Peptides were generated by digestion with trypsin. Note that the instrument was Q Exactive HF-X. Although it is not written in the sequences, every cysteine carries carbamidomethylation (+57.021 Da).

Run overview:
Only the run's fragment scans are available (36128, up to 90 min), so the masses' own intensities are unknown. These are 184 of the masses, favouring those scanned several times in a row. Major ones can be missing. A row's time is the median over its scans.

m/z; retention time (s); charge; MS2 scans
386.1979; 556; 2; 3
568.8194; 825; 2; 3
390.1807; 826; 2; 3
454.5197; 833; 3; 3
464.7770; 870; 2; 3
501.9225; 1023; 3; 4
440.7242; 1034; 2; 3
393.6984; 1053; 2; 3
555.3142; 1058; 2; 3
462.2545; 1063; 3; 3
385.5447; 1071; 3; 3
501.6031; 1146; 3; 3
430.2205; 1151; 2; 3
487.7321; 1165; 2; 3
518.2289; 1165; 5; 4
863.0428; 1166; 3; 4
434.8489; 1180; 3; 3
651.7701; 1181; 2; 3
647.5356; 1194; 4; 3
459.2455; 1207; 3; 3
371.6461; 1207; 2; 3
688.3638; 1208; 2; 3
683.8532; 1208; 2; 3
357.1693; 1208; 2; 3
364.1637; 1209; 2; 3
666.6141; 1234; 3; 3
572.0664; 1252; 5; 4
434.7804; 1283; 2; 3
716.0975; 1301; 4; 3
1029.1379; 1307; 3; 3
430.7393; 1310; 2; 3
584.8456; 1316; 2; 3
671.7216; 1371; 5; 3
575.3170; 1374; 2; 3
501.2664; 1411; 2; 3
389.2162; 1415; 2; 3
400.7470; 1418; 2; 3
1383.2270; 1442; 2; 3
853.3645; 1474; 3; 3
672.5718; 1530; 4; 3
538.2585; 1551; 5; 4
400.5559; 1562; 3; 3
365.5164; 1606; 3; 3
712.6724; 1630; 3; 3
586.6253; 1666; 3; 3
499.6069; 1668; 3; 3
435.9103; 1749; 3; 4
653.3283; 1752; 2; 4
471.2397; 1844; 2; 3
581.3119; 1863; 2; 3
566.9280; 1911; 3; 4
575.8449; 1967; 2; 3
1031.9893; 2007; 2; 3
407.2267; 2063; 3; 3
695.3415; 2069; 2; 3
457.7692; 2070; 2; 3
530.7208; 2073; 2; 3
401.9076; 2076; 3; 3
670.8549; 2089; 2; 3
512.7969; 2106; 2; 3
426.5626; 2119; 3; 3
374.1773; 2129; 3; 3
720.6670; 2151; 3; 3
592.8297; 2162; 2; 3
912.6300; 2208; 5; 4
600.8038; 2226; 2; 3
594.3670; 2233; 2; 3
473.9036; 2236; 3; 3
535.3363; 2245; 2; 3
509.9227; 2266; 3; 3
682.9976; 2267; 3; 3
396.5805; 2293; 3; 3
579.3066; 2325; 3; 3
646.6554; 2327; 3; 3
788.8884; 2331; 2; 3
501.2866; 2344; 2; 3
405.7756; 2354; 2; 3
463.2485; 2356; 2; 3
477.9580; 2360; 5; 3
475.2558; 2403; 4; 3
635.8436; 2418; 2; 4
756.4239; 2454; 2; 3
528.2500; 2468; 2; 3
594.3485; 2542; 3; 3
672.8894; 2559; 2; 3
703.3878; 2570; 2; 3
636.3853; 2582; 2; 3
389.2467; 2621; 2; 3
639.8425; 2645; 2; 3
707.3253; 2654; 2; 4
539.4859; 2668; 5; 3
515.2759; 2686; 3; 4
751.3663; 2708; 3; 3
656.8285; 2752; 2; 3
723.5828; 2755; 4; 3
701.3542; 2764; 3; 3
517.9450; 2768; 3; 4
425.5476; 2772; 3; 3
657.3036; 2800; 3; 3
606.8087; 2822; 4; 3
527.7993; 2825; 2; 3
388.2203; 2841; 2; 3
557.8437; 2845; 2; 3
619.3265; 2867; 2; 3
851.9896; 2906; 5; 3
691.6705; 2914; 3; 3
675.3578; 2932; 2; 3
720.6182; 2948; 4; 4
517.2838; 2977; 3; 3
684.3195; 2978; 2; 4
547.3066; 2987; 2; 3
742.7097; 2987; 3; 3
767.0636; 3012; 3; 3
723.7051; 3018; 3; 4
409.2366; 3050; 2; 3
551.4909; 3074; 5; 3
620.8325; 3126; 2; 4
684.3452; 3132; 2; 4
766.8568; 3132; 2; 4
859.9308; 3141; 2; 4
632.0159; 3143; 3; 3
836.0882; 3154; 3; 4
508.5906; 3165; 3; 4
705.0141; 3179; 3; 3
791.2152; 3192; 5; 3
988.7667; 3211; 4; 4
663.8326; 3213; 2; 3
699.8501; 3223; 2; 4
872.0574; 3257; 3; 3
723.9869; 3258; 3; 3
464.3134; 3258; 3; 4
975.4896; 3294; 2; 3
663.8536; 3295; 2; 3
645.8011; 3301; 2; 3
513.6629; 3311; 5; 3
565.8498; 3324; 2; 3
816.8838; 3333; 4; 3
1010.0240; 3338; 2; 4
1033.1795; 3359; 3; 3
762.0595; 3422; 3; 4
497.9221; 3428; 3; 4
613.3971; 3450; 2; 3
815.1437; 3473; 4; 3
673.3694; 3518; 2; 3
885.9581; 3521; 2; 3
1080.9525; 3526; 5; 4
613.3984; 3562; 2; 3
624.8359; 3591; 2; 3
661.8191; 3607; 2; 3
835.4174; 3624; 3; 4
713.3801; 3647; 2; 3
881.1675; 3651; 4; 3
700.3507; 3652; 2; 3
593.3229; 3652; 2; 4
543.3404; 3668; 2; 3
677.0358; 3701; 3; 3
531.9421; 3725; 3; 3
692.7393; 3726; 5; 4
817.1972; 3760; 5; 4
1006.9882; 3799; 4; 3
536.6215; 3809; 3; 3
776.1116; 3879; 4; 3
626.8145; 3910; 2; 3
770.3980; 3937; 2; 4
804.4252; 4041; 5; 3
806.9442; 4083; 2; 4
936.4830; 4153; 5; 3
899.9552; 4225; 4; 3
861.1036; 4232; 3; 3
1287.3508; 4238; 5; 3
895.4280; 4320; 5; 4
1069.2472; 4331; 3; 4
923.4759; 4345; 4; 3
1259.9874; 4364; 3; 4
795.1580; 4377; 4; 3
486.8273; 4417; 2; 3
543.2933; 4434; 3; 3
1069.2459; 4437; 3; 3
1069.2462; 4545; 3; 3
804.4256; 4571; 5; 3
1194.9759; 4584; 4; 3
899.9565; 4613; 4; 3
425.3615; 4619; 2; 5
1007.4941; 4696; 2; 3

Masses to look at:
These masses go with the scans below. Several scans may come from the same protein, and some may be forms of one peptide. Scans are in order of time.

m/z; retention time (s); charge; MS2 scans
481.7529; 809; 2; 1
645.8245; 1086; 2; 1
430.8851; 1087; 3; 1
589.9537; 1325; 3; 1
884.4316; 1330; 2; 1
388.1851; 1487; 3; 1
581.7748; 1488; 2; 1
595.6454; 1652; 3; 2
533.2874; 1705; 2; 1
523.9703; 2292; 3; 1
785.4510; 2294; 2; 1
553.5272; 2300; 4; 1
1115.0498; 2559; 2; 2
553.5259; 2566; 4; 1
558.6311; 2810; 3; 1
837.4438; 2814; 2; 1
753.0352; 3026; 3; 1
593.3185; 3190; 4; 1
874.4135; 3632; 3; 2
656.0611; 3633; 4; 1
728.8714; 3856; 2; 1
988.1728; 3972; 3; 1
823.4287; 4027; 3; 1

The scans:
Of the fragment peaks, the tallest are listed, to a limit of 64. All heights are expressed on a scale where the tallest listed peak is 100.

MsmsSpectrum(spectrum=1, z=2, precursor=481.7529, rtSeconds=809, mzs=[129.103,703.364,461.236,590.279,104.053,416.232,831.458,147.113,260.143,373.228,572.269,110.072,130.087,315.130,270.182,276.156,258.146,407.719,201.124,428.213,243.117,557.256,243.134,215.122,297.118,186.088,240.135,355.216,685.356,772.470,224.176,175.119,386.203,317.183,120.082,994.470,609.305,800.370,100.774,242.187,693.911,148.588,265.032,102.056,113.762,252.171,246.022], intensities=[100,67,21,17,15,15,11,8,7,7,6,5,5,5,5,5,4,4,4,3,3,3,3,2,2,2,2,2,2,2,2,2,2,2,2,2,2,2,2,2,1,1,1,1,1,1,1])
Best candidate: MKLEGQEK
Certainty: very high, 99%
Interpreted peaks: 147.11: y1 | 276.16: y2 | 461.24: y4 | 590.28: y5 | 703.36: y6 | 831.46: y7 | 416.23: y7++ | 260.14: b2 | 373.23: b3 | 129.10: y1-H2O | 130.09: y1-NH3 | 258.15: y2-H2O | 386.20: y3-H2O | 572.27: y5-H2O | 685.36: y6-H2O | 407.72: y7-NH3++ | 243.12: b2-NH3 | 355.22: b3-H2O | 186.09: GQ internal | 242.19: KL internal | 243.13: LE internal | 297.12: EGQ-H2O internal | 315.13: EGQ internal | 428.21: LEGQ internal | 102.06: imm(E) | 104.05: imm(M)

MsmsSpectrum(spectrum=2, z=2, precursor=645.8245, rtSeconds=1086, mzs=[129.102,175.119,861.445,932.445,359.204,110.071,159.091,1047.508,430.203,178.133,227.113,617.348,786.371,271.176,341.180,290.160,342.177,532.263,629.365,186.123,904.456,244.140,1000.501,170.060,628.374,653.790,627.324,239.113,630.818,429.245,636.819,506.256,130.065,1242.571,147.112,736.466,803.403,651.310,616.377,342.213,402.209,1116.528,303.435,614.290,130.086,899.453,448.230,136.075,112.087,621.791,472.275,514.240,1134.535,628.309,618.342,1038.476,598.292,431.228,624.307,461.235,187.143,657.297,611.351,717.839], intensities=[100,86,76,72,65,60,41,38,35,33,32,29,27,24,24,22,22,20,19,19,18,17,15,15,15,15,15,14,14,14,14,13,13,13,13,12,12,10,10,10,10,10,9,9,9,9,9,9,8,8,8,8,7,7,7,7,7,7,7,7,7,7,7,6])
Best candidate: SRGEPLYEPSR
Certainty: very high, 99%
Interpreted peaks: 175.12: y1 | 359.20: y3 | 651.31: y5 | 861.45: y7 | 431.23: y7++ | 1047.51: y9 | 244.14: b2 | 430.20: b4 | 803.40: b7 | 402.21: b7++ | 932.45: b8 | 1116.53: b10 | 342.18: y3-NH3 | 227.11: b2-NH3 | 786.37: b7-NH3 | 904.46: a8 | 636.82: precursor-H2O++ | 112.09: imm(R-NH3) | 136.08: imm(Y)

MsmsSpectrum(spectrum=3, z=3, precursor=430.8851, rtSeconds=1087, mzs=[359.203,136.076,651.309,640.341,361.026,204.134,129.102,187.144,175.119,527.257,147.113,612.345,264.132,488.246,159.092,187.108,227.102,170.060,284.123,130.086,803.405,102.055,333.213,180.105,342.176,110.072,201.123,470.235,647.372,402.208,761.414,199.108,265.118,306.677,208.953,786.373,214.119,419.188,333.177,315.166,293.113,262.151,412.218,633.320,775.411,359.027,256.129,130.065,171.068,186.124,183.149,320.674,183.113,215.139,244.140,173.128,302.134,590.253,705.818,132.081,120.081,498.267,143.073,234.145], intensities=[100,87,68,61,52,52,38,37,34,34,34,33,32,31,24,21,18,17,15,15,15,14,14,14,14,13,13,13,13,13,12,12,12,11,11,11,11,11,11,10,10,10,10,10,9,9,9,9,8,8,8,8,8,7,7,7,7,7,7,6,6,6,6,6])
The same neutral mass as scan 2, in a different charge state and at about the same time. Recurring here: scan 2's b2, b7, b7++, y1, y3 and y5.
Best candidate: SRGEPLYEPSR
Certainty: very high, 99%
Interpreted peaks: 175.12: y1 | 262.15: y2 | 359.20: y3 | 180.11: y3++ | 488.25: y4 | 651.31: y5 | 244.14: b2 | 527.26: b5 | 264.13: b5++ | 640.34: b6 | 320.67: b6++ | 803.41: b7 | 402.21: b7++ | 342.18: y3-NH3 | 470.24: y4-H2O | 786.37: b7-NH3 | 612.35: a6 | 775.41: a7 | 199.11: EP-CO internal | 227.10: EP internal | 265.12: YE-CO internal | 284.12: GEP internal | 293.11: YE internal | 102.06: imm(E) | 136.08: imm(Y)

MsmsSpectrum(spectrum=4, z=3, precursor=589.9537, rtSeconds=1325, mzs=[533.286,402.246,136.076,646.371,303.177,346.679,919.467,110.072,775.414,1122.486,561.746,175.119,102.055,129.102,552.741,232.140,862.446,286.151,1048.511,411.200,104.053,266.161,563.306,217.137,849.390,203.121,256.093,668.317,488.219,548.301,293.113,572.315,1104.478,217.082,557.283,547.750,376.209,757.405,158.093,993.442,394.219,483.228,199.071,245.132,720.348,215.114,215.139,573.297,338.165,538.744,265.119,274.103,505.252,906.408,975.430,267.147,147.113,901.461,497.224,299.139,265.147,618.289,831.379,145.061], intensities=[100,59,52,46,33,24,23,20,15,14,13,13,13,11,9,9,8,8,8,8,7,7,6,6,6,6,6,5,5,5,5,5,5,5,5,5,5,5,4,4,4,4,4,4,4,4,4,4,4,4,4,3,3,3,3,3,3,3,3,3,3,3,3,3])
Best candidate: HKQYYEGSEIMVAGR
Certainty: very high, 99%
Interpreted peaks: 175.12: y1 | 232.14: y2 | 303.18: y3 | 402.25: y4 | 533.29: y5 | 267.15: y5++ | 646.37: y6 | 775.41: y7 | 862.45: y8 | 919.47: y9 | 1048.51: y10 | 266.16: b2 | 394.22: b3 | 557.28: b4 | 720.35: b5 | 849.39: b6 | 906.41: b7 | 993.44: b8 | 497.22: b8++ | 1122.49: b9 | 561.75: b9++ | 618.29: b10++ | 158.09: y1-NH3 | 215.11: y2-NH3 | 286.15: y3-NH3 | 757.41: y7-H2O | 901.46: y9-H2O | 376.21: b3-H2O | 831.38: b6-H2O | 975.43: b8-H2O | 488.22: b8-H2O++ | 1104.48: b9-H2O | 552.74: b9-H2O++ | 145.06: GS internal | 199.07: SE-H2O internal | 217.08: SE internal | 217.14: IM-CO internal | 245.13: IM internal | 256.09: EGS-H2O internal | 265.12: YE-CO internal | 274.10: EGS internal | 293.11: YE internal | 102.06: imm(E) | 104.05: imm(M) | 110.07: imm(H) | 136.08: imm(Y)

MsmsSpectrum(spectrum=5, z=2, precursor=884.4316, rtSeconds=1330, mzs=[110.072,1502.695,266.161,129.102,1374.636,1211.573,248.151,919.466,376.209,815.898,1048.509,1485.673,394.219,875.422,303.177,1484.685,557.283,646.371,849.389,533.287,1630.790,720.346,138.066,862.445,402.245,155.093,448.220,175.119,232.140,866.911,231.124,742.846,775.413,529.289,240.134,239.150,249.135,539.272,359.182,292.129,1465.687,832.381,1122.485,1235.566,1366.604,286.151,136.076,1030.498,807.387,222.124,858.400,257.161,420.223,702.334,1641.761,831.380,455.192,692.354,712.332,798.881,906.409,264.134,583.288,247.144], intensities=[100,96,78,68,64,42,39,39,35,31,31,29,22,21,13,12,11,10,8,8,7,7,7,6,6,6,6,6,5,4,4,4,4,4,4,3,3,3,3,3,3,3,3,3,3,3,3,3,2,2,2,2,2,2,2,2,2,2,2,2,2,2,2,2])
Same neutral mass as scan 4, at another charge and at about the same time. The peaks in common include scan 4's y3, y4, y5, y6, y7, y8, y9 and y10.
Best candidate: HKQYYEGSEIMVAGR
Certainty: very high, 99%
Interpreted peaks: 175.12: y1 | 232.14: y2 | 303.18: y3 | 402.25: y4 | 533.29: y5 | 646.37: y6 | 775.41: y7 | 862.45: y8 | 919.47: y9 | 1048.51: y10 | 1211.57: y11 | 1374.64: y12 | 1502.70: y13 | 1630.79: y14 | 815.90: y14++ | 266.16: b2 | 394.22: b3 | 557.28: b4 | 720.35: b5 | 849.39: b6 | 906.41: b7 | 1122.49: b9 | 1235.57: b10 | 1366.60: b11 | 1465.69: b12 | 286.15: y3-NH3 | 1030.50: y10-H2O | 1484.69: y13-H2O | 1485.67: y13-NH3 | 742.85: y13-H2O++ | 807.39: y14-NH3++ | 248.15: b2-H2O | 249.14: b2-NH3 | 376.21: b3-H2O | 539.27: b4-H2O | 702.33: b5-H2O | 831.38: b6-H2O | 529.29: a4 | 692.35: a5 | 875.42: precursor-H2O++ | 257.16: KQ internal | 264.13: QY-CO internal | 292.13: QY internal | 420.22: KQY internal | 455.19: QYY internal | 583.29: KQYY internal | 110.07: imm(H) | 136.08: imm(Y)

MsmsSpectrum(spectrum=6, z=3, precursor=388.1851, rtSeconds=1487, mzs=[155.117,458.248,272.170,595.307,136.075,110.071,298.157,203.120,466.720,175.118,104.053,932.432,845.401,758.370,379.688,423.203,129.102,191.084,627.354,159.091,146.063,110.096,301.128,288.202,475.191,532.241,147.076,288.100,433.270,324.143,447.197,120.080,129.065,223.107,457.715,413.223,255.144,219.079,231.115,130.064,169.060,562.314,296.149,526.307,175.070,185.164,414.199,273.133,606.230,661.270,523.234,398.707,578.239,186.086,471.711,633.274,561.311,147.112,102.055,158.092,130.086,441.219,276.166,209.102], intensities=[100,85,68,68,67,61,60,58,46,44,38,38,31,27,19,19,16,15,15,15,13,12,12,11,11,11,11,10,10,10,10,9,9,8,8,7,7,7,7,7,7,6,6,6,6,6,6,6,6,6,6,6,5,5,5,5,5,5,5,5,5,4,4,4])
Best candidate: VMSSYHWPR
Certainty: very high, 99%
Interpreted peaks: 175.12: y1 | 272.17: y2 | 458.25: y3 | 595.31: y4 | 298.16: y4++ | 758.37: y5 | 379.69: y5++ | 845.40: y6 | 423.20: y6++ | 932.43: y7 | 466.72: y7++ | 532.24: y8++ | 231.12: b2 | 158.09: y1-NH3 | 255.14: y2-NH3 | 441.22: y3-NH3 | 414.20: y6-H2O++ | 457.72: y7-H2O++ | 523.23: y8-H2O++ | 203.12: a2 | 147.08: SS-CO internal | 175.07: SS internal | 191.08: MS-CO internal | 219.08: MS internal | 273.13: YH-CO internal | 296.15: HW-CO internal | 301.13: YH internal | 324.14: HW internal | 475.19: SSYH internal | 104.05: imm(M) | 110.07: imm(H) | 136.08: imm(Y) | 159.09: imm(W)

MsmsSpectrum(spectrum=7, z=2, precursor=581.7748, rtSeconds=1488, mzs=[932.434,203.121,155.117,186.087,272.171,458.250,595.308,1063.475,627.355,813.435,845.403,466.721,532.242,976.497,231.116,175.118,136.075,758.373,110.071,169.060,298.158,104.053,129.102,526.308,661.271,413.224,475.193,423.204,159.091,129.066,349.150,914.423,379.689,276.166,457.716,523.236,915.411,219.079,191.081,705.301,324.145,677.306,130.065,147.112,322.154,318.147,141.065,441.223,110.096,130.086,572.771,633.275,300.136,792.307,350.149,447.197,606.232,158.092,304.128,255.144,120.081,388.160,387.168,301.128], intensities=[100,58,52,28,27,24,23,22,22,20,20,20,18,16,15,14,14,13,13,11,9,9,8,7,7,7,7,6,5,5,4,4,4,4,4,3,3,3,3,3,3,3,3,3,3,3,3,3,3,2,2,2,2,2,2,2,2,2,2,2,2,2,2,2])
Same neutral mass as scan 6, in a different charge state and at about the same time. Recurring here: that scan's y4++, y5, y5++, y6, y6++, y7, y7++ and y8++.
Best candidate: VMSSYHWPR
Certainty: very high, 99%
Interpreted peaks: 175.12: y1 | 272.17: y2 | 458.25: y3 | 595.31: y4 | 298.16: y4++ | 758.37: y5 | 379.69: y5++ | 845.40: y6 | 423.20: y6++ | 932.43: y7 | 466.72: y7++ | 1063.48: y8 | 532.24: y8++ | 231.12: b2 | 318.15: b3 | 705.30: b6 | 158.09: y1-NH3 | 255.14: y2-NH3 | 441.22: y3-NH3 | 914.42: y7-H2O | 915.41: y7-NH3 | 457.72: y7-H2O++ | 523.24: y8-H2O++ | 300.14: b3-H2O | 387.17: b4-H2O | 203.12: a2 | 677.31: a6 | 572.77: precursor-H2O++ | 219.08: MS internal | 301.13: YH internal | 324.15: HW internal | 388.16: SYH internal | 475.19: SSYH internal | 104.05: imm(M) | 110.07: imm(H) | 136.08: imm(Y) | 159.09: imm(W)

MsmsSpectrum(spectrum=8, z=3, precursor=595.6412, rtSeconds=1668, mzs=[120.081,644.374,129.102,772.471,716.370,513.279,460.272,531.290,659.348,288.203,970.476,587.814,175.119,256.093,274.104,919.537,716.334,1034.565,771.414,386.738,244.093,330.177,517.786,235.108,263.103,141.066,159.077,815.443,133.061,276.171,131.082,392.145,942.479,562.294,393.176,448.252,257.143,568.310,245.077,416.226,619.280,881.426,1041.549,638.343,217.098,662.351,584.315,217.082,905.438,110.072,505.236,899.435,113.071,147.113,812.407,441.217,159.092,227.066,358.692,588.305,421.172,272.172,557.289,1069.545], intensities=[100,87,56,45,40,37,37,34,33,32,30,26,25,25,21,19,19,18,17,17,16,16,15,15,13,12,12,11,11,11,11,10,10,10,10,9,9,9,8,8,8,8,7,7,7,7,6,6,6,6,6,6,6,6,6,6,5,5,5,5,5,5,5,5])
Best candidate: DQPRPAFSAVGPNSVSR
Certainty: very high, 99%
Interpreted peaks: 175.12: y1 | 448.25: y4 | 562.29: y5 | 659.35: y6 | 330.18: y6++ | 716.37: y7 | 358.69: y7++ | 815.44: y8 | 771.41: y15++ | 244.09: b2 | 812.41: b7 | 899.44: b8 | 970.48: b9 | 1069.55: b10 | 227.07: b2-NH3 | 881.43: b8-H2O | 441.22: b8-H2O++ | 942.48: a9 | 1041.55: a10 | 120.08: imm(F)

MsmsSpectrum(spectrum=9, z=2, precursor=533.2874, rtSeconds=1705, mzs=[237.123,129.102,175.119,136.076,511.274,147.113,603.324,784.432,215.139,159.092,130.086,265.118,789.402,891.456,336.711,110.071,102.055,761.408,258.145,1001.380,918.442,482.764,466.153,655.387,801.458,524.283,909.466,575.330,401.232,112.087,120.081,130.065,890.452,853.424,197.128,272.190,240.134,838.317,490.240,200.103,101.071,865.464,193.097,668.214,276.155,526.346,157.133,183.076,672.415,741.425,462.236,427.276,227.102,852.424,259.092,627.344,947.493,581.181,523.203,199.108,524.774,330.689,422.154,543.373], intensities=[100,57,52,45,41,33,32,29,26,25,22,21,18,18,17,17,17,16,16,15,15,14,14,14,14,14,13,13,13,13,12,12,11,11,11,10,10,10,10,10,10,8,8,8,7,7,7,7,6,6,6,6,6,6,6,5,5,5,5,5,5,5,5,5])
Best candidate: TYEEVLRR
Certainty: very high, 99%
Interpreted peaks: 175.12: y1 | 543.37: y4 | 272.19: y4++ | 672.42: y5 | 336.71: y5++ | 801.46: y6 | 401.23: y6++ | 482.76: y7++ | 265.12: b2 | 523.20: b4 | 891.46: b7 | 427.28: y3-NH3 | 526.35: y4-NH3 | 655.39: y5-NH3 | 784.43: y6-NH3 | 947.49: y7-NH3 | 237.12: a2 | 524.28: precursor-H2O++ | 524.77: precursor-NH3++ | 422.15: YEE internal | 102.06: imm(E) | 112.09: imm(R-NH3) | 136.08: imm(Y)

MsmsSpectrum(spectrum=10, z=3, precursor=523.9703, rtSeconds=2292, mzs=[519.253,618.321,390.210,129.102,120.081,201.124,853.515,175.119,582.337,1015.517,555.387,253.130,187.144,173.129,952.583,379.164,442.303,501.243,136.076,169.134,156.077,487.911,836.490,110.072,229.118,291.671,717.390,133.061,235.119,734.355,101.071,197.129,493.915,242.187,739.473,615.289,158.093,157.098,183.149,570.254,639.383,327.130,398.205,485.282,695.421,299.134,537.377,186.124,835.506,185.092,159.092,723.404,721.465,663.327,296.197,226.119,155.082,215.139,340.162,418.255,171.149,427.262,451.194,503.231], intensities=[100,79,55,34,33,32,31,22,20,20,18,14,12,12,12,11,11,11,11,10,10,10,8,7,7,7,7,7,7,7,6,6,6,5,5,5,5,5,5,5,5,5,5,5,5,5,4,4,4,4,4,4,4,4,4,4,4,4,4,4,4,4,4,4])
Best candidate: LSLKLPSNVVEGSAR
Certainty: very high, 99%
Interpreted peaks: 175.12: y1 | 390.21: y4 | 519.25: y5 | 618.32: y6 | 717.39: y7 | 1015.52: y10 | 201.12: b2 | 442.30: b4 | 555.39: b5 | 739.47: b7 | 853.52: b8 | 427.26: b8++ | 952.58: b9 | 158.09: y1-NH3 | 501.24: y5-H2O | 296.20: b3-H2O | 537.38: b5-H2O | 721.47: b7-H2O | 835.51: b8-H2O | 836.49: b8-NH3 | 418.26: b8-H2O++ | 582.34: b11-NH3++ | 173.13: a2 | 157.10: PS-CO internal | 185.09: PS internal | 229.12: VE internal | 242.19: LK internal | 299.13: PSN internal | 398.21: PSNV internal

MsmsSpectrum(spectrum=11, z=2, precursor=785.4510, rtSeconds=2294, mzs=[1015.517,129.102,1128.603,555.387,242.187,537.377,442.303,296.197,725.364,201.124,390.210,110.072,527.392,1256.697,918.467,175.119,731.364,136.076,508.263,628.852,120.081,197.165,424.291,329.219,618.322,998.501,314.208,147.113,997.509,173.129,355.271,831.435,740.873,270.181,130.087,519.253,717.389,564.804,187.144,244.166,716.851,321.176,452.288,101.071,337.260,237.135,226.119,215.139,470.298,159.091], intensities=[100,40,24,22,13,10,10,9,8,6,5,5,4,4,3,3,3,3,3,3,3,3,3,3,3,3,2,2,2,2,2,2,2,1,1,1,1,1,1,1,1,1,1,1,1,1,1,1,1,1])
The same neutral mass as scan 10, in a different charge state and at about the same time. The peaks in common include scan 10's b4, b5, y1, y4, y5, y6, y7 and y10.
Best candidate: LSLKLPSNVVEGSAR
Certainty: very high, 99%
Interpreted peaks: 175.12: y1 | 390.21: y4 | 519.25: y5 | 618.32: y6 | 717.39: y7 | 831.44: y8 | 918.47: y9 | 1015.52: y10 | 508.26: y10++ | 1128.60: y11 | 564.80: y11++ | 1256.70: y12 | 628.85: y12++ | 201.12: b2 | 314.21: b3 | 442.30: b4 | 555.39: b5 | 997.51: y10-H2O | 998.50: y10-NH3 | 296.20: b3-H2O | 424.29: b4-H2O | 537.38: b5-H2O | 173.13: a2 | 527.39: a5 | 242.19: LK internal | 329.22: SLK internal | 355.27: LKL internal

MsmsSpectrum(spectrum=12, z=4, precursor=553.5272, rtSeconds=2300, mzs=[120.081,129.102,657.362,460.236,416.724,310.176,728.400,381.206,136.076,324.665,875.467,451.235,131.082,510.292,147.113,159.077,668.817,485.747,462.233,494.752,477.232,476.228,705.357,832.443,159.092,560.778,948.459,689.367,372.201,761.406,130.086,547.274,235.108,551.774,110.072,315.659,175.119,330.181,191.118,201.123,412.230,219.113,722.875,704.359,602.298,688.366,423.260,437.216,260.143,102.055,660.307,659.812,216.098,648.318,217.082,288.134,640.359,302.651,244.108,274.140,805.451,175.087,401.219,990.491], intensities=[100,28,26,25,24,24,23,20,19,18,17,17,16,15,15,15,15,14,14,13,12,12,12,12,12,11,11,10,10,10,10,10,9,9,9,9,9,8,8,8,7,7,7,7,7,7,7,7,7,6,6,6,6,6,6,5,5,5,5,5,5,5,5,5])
Best candidate: RVD[Dehydrated]GHTLASSNTDFAFSLYK
Certainty: moderate, 80%
Interpreted peaks: 147.11: y1 | 310.18: y2 | 423.26: y3 | 510.29: y4 | 657.36: y5 | 728.40: y6 | 875.47: y7 | 990.49: y8 | 547.27: b5 | 274.14: b5++ | 648.32: b6 | 324.67: b6++ | 761.41: b7 | 381.21: b7++ | 832.44: b8 | 416.72: b8++ | 460.24: b9++ | 560.78: b11++ | 668.82: b13++ | 129.10: y1-H2O | 130.09: y1-NH3 | 120.08: b2-NH3++ | 315.66: b6-H2O++ | 372.20: b7-H2O++ | 451.24: b9-H2O++ | 494.75: b10-H2O++ | 551.77: b11-H2O++ | 602.30: b12-H2O++ | 659.81: b13-H2O++ | 660.31: b13-NH3++ | 131.08: AS-CO internal | 159.08: AS internal | 191.12: FA-CO internal | 201.12: SL internal | 216.10: NT internal | 217.08: TD internal | 219.11: FA internal | 235.11: FS internal | 110.07: imm(H) | 136.08: imm(Y)

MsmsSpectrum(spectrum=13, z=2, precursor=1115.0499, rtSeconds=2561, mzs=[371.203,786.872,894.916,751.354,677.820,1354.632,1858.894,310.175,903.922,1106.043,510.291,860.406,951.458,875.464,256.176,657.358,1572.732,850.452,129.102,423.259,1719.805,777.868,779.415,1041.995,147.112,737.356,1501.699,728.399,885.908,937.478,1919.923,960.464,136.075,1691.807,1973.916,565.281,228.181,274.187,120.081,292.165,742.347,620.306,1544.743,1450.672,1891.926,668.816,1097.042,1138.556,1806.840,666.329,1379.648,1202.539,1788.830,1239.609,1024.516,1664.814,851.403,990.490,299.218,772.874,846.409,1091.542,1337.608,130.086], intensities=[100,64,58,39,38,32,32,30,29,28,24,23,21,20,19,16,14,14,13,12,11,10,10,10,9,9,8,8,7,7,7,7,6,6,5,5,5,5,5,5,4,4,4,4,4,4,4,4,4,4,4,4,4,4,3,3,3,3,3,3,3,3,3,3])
Best candidate: RVDGHTLASSNTDFAFSLYK
Certainty: very high, 99%
Interpreted peaks: 147.11: y1 | 310.18: y2 | 423.26: y3 | 510.29: y4 | 657.36: y5 | 728.40: y6 | 875.46: y7 | 990.49: y8 | 1091.54: y9 | 1379.65: y12 | 1450.67: y13 | 1664.81: y15 | 1858.89: y17 | 1973.92: y18 | 256.18: b2 | 371.20: b3 | 565.28: b5 | 666.33: b6 | 779.42: b7 | 850.45: b8 | 937.48: b9 | 1024.52: b10 | 1138.56: b11 | 1239.61: b12 | 620.31: b12++ | 1354.63: b13 | 677.82: b13++ | 1501.70: b14 | 751.35: b14++ | 1572.73: b15 | 786.87: b15++ | 1719.81: b16 | 860.41: b16++ | 1806.84: b17 | 903.92: b17++ | 1919.92: b18 | 960.46: b18++ | 1042.00: b19++ | 129.10: y1-H2O | 130.09: y1-NH3 | 292.17: y2-H2O | 1337.61: b13-NH3 | 668.82: b13-H2O++ | 742.35: b14-H2O++ | 777.87: b15-H2O++ | 851.40: b16-H2O++ | 1788.83: b17-H2O | 894.92: b17-H2O++ | 951.46: b18-H2O++ | 228.18: a2 | 1544.74: a15 | 1691.81: a16 | 1891.93: a18 | 1106.04: precursor-H2O++ | 120.08: imm(F) | 136.08: imm(Y)

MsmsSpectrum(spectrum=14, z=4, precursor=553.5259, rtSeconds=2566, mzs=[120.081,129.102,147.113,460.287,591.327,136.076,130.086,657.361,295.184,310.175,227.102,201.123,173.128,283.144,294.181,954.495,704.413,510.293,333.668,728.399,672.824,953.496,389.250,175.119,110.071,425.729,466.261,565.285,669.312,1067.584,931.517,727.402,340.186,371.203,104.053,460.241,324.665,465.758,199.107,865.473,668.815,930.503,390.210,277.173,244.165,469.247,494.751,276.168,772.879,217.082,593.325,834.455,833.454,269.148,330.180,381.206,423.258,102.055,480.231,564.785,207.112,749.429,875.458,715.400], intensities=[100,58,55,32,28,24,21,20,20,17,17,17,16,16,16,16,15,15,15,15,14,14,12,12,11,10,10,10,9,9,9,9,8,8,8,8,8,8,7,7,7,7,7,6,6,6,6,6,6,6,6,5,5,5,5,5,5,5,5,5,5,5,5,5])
Best candidate: RVDGHTLASSNTD[Dehydrated]FAFSLYK
Certainty: very low, 25%
Lower-ranked matches: RVDGHTLASSNT[Dehydrated]DFAFSLYK - very low, 25%; RVDGHTLAS[Dehydrated]SNTDFAFSLYK - very low, 20%; RVDGHTLASS[Dehydrated]NTDFAFSLYK - very low, 15%
Same sequence; the site is what is uncertain.
Interpreted peaks (best match): 147.11: y1 | 310.18: y2 | 423.26: y3 | 510.29: y4 | 657.36: y5 | 728.40: y6 | 875.46: y7 | 371.20: b3 | 565.29: b5 | 283.14: b5++ | 333.67: b6++ | 390.21: b7++ | 425.73: b8++ | 469.25: b9++ | 668.82: b13++ | 129.10: y1-H2O | 130.09: y1-NH3 | 120.08: b2-NH3++ | 324.67: b6-H2O++ | 381.21: b7-H2O++ | 460.24: b9-H2O++ | 173.13: SL-CO internal | 201.12: SL internal | 110.07: imm(H) | 136.08: imm(Y) | 669.31: b13++ 13C

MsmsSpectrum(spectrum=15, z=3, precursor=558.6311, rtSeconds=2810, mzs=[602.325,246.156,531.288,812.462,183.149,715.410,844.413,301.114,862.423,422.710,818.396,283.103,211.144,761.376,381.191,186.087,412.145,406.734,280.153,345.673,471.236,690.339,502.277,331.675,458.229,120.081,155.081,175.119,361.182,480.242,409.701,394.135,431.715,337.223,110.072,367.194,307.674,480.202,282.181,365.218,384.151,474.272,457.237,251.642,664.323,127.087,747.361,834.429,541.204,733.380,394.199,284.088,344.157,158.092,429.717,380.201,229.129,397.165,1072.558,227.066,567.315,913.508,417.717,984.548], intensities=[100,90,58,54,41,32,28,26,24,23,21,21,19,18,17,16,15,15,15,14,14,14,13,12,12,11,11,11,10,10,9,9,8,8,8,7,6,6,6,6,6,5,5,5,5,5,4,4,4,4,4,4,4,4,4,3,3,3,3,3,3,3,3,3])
Best candidate: PGPIHGMATPLAGIDAR
Certainty: very high, 99%
Interpreted peaks: 175.12: y1 | 246.16: y2 | 361.18: y3 | 531.29: y5 | 602.33: y6 | 715.41: y7 | 812.46: y8 | 406.73: y8++ | 913.51: y9 | 984.55: y10 | 155.08: b2 | 365.22: b4 | 502.28: b5 | 251.64: b5++ | 280.15: b6++ | 690.34: b7 | 345.67: b7++ | 761.38: b8 | 381.19: b8++ | 862.42: b9 | 431.72: b9++ | 480.24: b10++ | 1072.56: b11 | 158.09: y1-NH3 | 229.13: y2-NH3 | 344.16: y3-NH3 | 457.24: y4-NH3 | 844.41: b9-H2O | 422.71: b9-H2O++ | 471.24: b10-H2O++ | 127.09: a2 | 337.22: a4 | 733.38: a8 | 834.43: a9 | 183.15: PI-CO internal | 211.14: PI internal | 282.18: PLA internal | 397.17: HGMA internal | 567.32: PLAGID internal | 110.07: imm(H)

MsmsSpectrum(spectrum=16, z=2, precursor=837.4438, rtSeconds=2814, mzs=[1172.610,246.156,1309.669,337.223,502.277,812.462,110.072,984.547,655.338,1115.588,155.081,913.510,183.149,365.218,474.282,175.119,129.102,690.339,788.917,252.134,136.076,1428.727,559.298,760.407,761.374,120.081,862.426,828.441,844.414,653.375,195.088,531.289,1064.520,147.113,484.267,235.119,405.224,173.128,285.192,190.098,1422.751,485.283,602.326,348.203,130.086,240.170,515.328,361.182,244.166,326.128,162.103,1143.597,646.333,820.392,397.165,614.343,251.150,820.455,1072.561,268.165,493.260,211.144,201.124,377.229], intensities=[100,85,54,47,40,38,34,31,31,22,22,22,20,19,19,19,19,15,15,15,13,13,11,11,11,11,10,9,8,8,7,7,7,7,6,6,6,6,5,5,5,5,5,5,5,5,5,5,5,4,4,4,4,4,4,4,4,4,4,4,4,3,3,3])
The same neutral mass as scan 15, at another charge and at about the same time. Recurring here: that scan's y1, y2, y3, y5, y6, y8, y9 and y10.
Best candidate: PGPIHGMATPLAGIDAR
Certainty: very high, 99%
Interpreted peaks: 175.12: y1 | 246.16: y2 | 361.18: y3 | 531.29: y5 | 602.33: y6 | 812.46: y8 | 913.51: y9 | 984.55: y10 | 1115.59: y11 | 1172.61: y12 | 1309.67: y13 | 655.34: y13++ | 1422.75: y14 | 760.41: y15++ | 788.92: y16++ | 155.08: b2 | 252.13: b3 | 365.22: b4 | 502.28: b5 | 559.30: b6 | 690.34: b7 | 761.37: b8 | 862.43: b9 | 1072.56: b11 | 1143.60: b12 | 1428.73: b15 | 646.33: y13-H2O++ | 484.27: b5-H2O | 844.41: b9-H2O | 337.22: a4 | 474.28: a5 | 828.44: precursor-H2O++ | 183.15: PI-CO internal | 195.09: HG internal | 211.14: PI internal | 251.15: IH internal | 268.17: GPI internal | 326.13: HGM internal | 348.20: PIH internal | 397.17: HGMA internal | 405.22: GPIH internal | 110.07: imm(H)

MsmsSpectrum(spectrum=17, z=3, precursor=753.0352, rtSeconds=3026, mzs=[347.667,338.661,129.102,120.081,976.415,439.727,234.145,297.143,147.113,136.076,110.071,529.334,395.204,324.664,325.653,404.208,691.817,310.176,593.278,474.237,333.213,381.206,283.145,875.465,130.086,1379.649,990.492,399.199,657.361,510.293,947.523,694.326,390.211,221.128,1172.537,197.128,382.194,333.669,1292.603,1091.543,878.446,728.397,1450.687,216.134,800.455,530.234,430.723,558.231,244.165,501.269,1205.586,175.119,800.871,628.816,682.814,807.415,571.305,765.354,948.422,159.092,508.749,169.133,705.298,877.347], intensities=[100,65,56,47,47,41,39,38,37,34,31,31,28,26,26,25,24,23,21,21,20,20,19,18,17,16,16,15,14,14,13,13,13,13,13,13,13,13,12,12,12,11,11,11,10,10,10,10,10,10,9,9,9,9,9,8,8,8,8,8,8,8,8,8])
Against scan 13, the neutral mass is about 28.00 Da heavier. The peaks in common include that scan's y4, y5, y6, y7, y8, y9, y12 and y13. Moved by the same mass: scan 13's b3 to 399.20, b5 to 593.28, b6 to 694.33, b7 to 807.42, b8 to 878.45.
Best candidate: [Formyl]-RVDGHTLASSNTDFAFSLYK
Certainty: moderate, 75%
Interpreted peaks: 147.11: y1 | 310.18: y2 | 510.29: y4 | 657.36: y5 | 728.40: y6 | 875.47: y7 | 990.49: y8 | 1091.54: y9 | 1205.59: y10 | 1379.65: y12 | 1450.69: y13 | 399.20: b3 | 593.28: b5 | 297.14: b5++ | 694.33: b6 | 347.67: b6++ | 807.42: b7 | 404.21: b7++ | 878.45: b8 | 439.73: b8++ | 691.82: b13++ | 765.35: b14++ | 800.87: b15++ | 129.10: y1-H2O | 130.09: y1-NH3 | 338.66: b6-H2O++ | 395.20: b7-H2O++ | 430.72: b8-H2O++ | 474.24: b9-H2O++ | 682.81: b13-H2O++ | 110.07: imm(H) | 120.08: imm(F) | 136.08: imm(Y)

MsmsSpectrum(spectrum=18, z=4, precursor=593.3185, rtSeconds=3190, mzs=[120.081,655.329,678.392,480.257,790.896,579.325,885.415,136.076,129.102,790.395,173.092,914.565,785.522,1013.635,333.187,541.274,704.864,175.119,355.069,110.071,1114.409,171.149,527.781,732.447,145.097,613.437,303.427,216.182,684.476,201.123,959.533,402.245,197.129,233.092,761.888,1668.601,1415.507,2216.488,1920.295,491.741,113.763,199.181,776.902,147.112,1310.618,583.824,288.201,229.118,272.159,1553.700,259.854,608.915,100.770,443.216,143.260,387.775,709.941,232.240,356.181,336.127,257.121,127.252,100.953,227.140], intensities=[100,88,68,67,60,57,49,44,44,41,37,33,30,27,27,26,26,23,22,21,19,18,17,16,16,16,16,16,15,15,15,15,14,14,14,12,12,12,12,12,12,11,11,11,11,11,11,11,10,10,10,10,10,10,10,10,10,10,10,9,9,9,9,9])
Best candidate: FLDRSEHPVIDVNGIVVFGTR
Certainty: very high, 99%
Interpreted peaks: 175.12: y1 | 333.19: y3 | 480.26: y4 | 579.33: y5 | 678.39: y6 | 885.42: b7 | 443.22: b7++ | 491.74: b8++ | 541.27: b9++ | 655.33: b11++ | 704.86: b12++ | 761.89: b13++ | 790.40: b14++ | 197.13: PV internal | 201.12: LD-CO internal | 229.12: LD internal | 110.07: imm(H) | 120.08: imm(F) | 790.90: b14++ 13C

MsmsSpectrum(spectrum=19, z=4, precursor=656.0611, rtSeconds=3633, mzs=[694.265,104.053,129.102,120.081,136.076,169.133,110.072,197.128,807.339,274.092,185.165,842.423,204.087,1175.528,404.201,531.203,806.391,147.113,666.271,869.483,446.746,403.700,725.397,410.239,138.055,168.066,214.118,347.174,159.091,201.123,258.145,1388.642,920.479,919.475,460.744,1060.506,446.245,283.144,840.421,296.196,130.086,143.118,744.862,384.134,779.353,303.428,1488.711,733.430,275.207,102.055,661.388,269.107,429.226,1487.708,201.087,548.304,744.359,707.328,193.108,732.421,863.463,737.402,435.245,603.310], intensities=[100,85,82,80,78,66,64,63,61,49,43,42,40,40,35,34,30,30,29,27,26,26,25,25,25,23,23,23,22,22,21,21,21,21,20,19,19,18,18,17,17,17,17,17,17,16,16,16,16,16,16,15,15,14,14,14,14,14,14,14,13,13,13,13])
Best candidate: HMDFYIMPVVNVDGYDYTWKK
Certainty: very high, 99%
Interpreted peaks: 147.11: y1 | 275.21: y2 | 725.40: y5 | 840.42: y6 | 1060.51: y8 | 1175.53: y9 | 1388.64: y11 | 1487.71: y12 | 744.36: y12++ | 842.42: y14++ | 269.11: b2 | 384.13: b3 | 531.20: b4 | 694.27: b5 | 807.34: b6 | 129.10: y1-H2O | 130.09: y1-NH3 | 666.27: a5 | 779.35: a6 | 169.13: PV-CO internal | 197.13: PV internal | 214.12: VN internal | 296.20: PVV internal | 410.24: PVVN internal | 104.05: imm(M) | 110.07: imm(H) | 120.08: imm(F) | 136.08: imm(Y) | 159.09: imm(W) | 744.86: y12++ 13C | 1488.71: y12 13C

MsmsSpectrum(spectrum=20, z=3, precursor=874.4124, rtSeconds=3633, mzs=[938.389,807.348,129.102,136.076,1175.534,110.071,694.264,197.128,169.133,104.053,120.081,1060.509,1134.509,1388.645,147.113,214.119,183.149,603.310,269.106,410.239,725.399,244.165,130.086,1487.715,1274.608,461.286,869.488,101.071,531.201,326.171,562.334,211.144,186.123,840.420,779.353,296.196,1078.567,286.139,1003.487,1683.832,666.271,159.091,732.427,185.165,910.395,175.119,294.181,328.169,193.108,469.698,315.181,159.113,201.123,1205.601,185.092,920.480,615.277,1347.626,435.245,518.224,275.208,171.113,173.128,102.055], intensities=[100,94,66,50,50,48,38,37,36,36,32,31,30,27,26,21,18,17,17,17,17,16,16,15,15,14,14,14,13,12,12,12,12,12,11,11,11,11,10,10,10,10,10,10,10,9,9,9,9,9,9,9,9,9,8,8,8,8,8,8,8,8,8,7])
Same neutral mass as scan 19, in a different charge state and at about the same time. Shared peaks include scan 19's y1, y2, y5, y6, y8, y9, y11 and y12.
Best candidate: HMDFYIMPVVNVDGYDYTWKK
Certainty: very high, 99%
Interpreted peaks: 147.11: y1 | 275.21: y2 | 461.29: y3 | 562.33: y4 | 725.40: y5 | 840.42: y6 | 1003.49: y7 | 1060.51: y8 | 1175.53: y9 | 1274.61: y10 | 1388.65: y11 | 1487.72: y12 | 1683.83: y14 | 269.11: b2 | 531.20: b4 | 694.26: b5 | 807.35: b6 | 938.39: b7 | 469.70: b7++ | 518.22: b8++ | 1134.51: b9 | 1347.63: b11 | 129.10: y1-H2O | 130.09: y1-NH3 | 666.27: a5 | 779.35: a6 | 910.40: a7 | 169.13: PV-CO internal | 186.12: VN-CO internal | 197.13: PV internal | 214.12: VN internal | 296.20: PVV internal | 315.18: WK internal | 328.17: MPV internal | 410.24: PVVN internal | 104.05: imm(M) | 110.07: imm(H) | 120.08: imm(F) | 136.08: imm(Y) | 159.09: imm(W)

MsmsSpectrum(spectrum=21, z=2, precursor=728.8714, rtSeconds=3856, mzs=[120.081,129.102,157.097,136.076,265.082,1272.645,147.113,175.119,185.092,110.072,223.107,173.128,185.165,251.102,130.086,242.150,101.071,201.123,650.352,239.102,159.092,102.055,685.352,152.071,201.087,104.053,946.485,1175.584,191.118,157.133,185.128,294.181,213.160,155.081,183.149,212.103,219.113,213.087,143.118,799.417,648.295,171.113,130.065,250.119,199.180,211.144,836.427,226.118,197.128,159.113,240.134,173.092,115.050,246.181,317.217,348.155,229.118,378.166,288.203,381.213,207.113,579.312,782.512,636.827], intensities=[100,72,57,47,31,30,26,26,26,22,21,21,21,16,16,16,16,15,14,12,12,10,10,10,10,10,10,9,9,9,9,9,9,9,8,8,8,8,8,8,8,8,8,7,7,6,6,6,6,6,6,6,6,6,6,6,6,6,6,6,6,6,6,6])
Best candidate: SPPGTAFGGFLMFK
Certainty: very high, 99%
Interpreted peaks: 147.11: y1 | 294.18: y2 | 799.42: y7 | 946.49: y8 | 1175.58: y11 | 1272.65: y12 | 636.83: y12++ | 685.35: y13++ | 185.09: b2 | 129.10: y1-H2O | 130.09: y1-NH3 | 157.10: a2 | 104.05: imm(M) | 120.08: imm(F)

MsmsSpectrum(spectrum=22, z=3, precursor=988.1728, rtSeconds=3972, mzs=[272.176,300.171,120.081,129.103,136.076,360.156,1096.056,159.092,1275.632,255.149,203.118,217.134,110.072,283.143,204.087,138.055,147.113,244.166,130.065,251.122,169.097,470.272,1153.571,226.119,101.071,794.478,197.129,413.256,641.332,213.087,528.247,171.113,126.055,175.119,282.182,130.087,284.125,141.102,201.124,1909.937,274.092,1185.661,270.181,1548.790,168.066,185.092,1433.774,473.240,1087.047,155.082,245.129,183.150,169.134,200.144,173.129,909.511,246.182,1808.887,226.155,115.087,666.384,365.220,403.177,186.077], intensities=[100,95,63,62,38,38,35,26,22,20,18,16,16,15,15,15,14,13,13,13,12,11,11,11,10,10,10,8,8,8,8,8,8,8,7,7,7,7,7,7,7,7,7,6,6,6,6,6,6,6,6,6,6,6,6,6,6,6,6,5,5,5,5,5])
Best candidate: WLIPFDPALTEMDTFYLDKYKEVK
Certainty: very high, 99%
Interpreted peaks: 147.11: y1 | 246.18: y2 | 666.38: y5 | 794.48: y6 | 909.51: y7 | 1185.66: y9 | 1433.77: y11 | 1548.79: y12 | 1808.89: y14 | 1909.94: y15 | 1096.06: y18++ | 1153.57: y19++ | 1275.63: y21++ | 300.17: b2 | 413.26: b3 | 129.10: y1-H2O | 130.09: y1-NH3 | 1087.05: y18-H2O++ | 272.18: a2 | 141.10: PA-CO internal | 169.10: PA internal | 185.09: DP-CO internal | 213.09: DP internal | 217.13: PF-CO internal | 245.13: PF internal | 282.18: PAL internal | 284.13: DPA internal | 360.16: PFD internal | 473.24: IPFD internal | 528.25: PFDPA internal | 641.33: PFDPAL internal | 120.08: imm(F) | 136.08: imm(Y) | 159.09: imm(W)

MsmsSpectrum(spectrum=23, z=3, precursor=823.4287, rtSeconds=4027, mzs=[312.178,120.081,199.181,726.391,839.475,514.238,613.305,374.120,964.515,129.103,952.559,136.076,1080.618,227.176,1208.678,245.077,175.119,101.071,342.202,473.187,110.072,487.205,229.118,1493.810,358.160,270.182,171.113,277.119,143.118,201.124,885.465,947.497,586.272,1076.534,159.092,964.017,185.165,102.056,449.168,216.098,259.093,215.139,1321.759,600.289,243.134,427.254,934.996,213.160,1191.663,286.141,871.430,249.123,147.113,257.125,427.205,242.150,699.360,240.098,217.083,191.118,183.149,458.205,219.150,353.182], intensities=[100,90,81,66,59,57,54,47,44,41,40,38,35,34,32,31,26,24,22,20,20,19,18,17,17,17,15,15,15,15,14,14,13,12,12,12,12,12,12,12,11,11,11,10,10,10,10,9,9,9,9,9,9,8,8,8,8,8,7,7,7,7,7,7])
Best candidate: ILDEEVFEGDIQQLLLVSDHR
Certainty: very high, 99%
Interpreted peaks: 175.12: y1 | 312.18: y2 | 427.21: y3 | 514.24: y4 | 613.31: y5 | 726.39: y6 | 839.48: y7 | 952.56: y8 | 1080.62: y9 | 1208.68: y10 | 1321.76: y11 | 1493.81: y13 | 885.47: y15++ | 935.00: y16++ | 227.18: b2 | 342.20: b3 | 600.29: b5 | 699.36: b6 | 199.18: a2 | 185.17: LV-CO internal | 201.12: LD-CO internal | 213.16: LV internal | 217.08: DE-CO internal | 229.12: LD internal | 242.15: IQ internal | 245.08: DE internal | 249.12: FE-CO internal | 257.13: QQ internal | 259.09: EE internal | 277.12: FE internal | 286.14: GDI internal | 358.16: LDE internal | 374.12: DEE internal | 449.17: FEGD internal | 473.19: DEEV internal | 487.21: LDEE internal | 101.07: imm(Q) | 102.06: imm(E) | 110.07: imm(H) | 120.08: imm(F)

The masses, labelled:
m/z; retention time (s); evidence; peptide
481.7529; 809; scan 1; MKLEGQEK
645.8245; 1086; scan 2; SRGEPLYEPSR
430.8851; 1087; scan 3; SRGEPLYEPSR
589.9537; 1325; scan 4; HKQYYEGSEIMVAGR
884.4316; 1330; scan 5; HKQYYEGSEIMVAGR
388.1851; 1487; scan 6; VMSSYHWPR
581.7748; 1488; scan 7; VMSSYHWPR
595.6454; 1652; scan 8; DQPRPAFSAVGPNSVSR
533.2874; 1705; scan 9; TYEEVLRR
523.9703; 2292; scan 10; LSLKLPSNVVEGSAR
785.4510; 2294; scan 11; LSLKLPSNVVEGSAR
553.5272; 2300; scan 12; RVD[Dehydrated]GHTLASSNTDFAFSLYK (uncertain)
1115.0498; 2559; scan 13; RVDGHTLASSNTDFAFSLYK
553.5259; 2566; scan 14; RVDGHTLASSNTD[Dehydrated]FAFSLYK (site uncertain)
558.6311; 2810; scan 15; PGPIHGMATPLAGIDAR
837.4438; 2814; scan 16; PGPIHGMATPLAGIDAR
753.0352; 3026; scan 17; [Formyl]-RVDGHTLASSNTDFAFSLYK (uncertain)
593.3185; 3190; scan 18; FLDRSEHPVIDVNGIVVFGTR
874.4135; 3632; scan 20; HMDFYIMPVVNVDGYDYTWKK
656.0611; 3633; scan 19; HMDFYIMPVVNVDGYDYTWKK
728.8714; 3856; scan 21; SPPGTAFGGFLMFK
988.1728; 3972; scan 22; WLIPFDPALTEMDTFYLDKYKEVK
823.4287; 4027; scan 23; ILDEEVFEGDIQQLLLVSDHR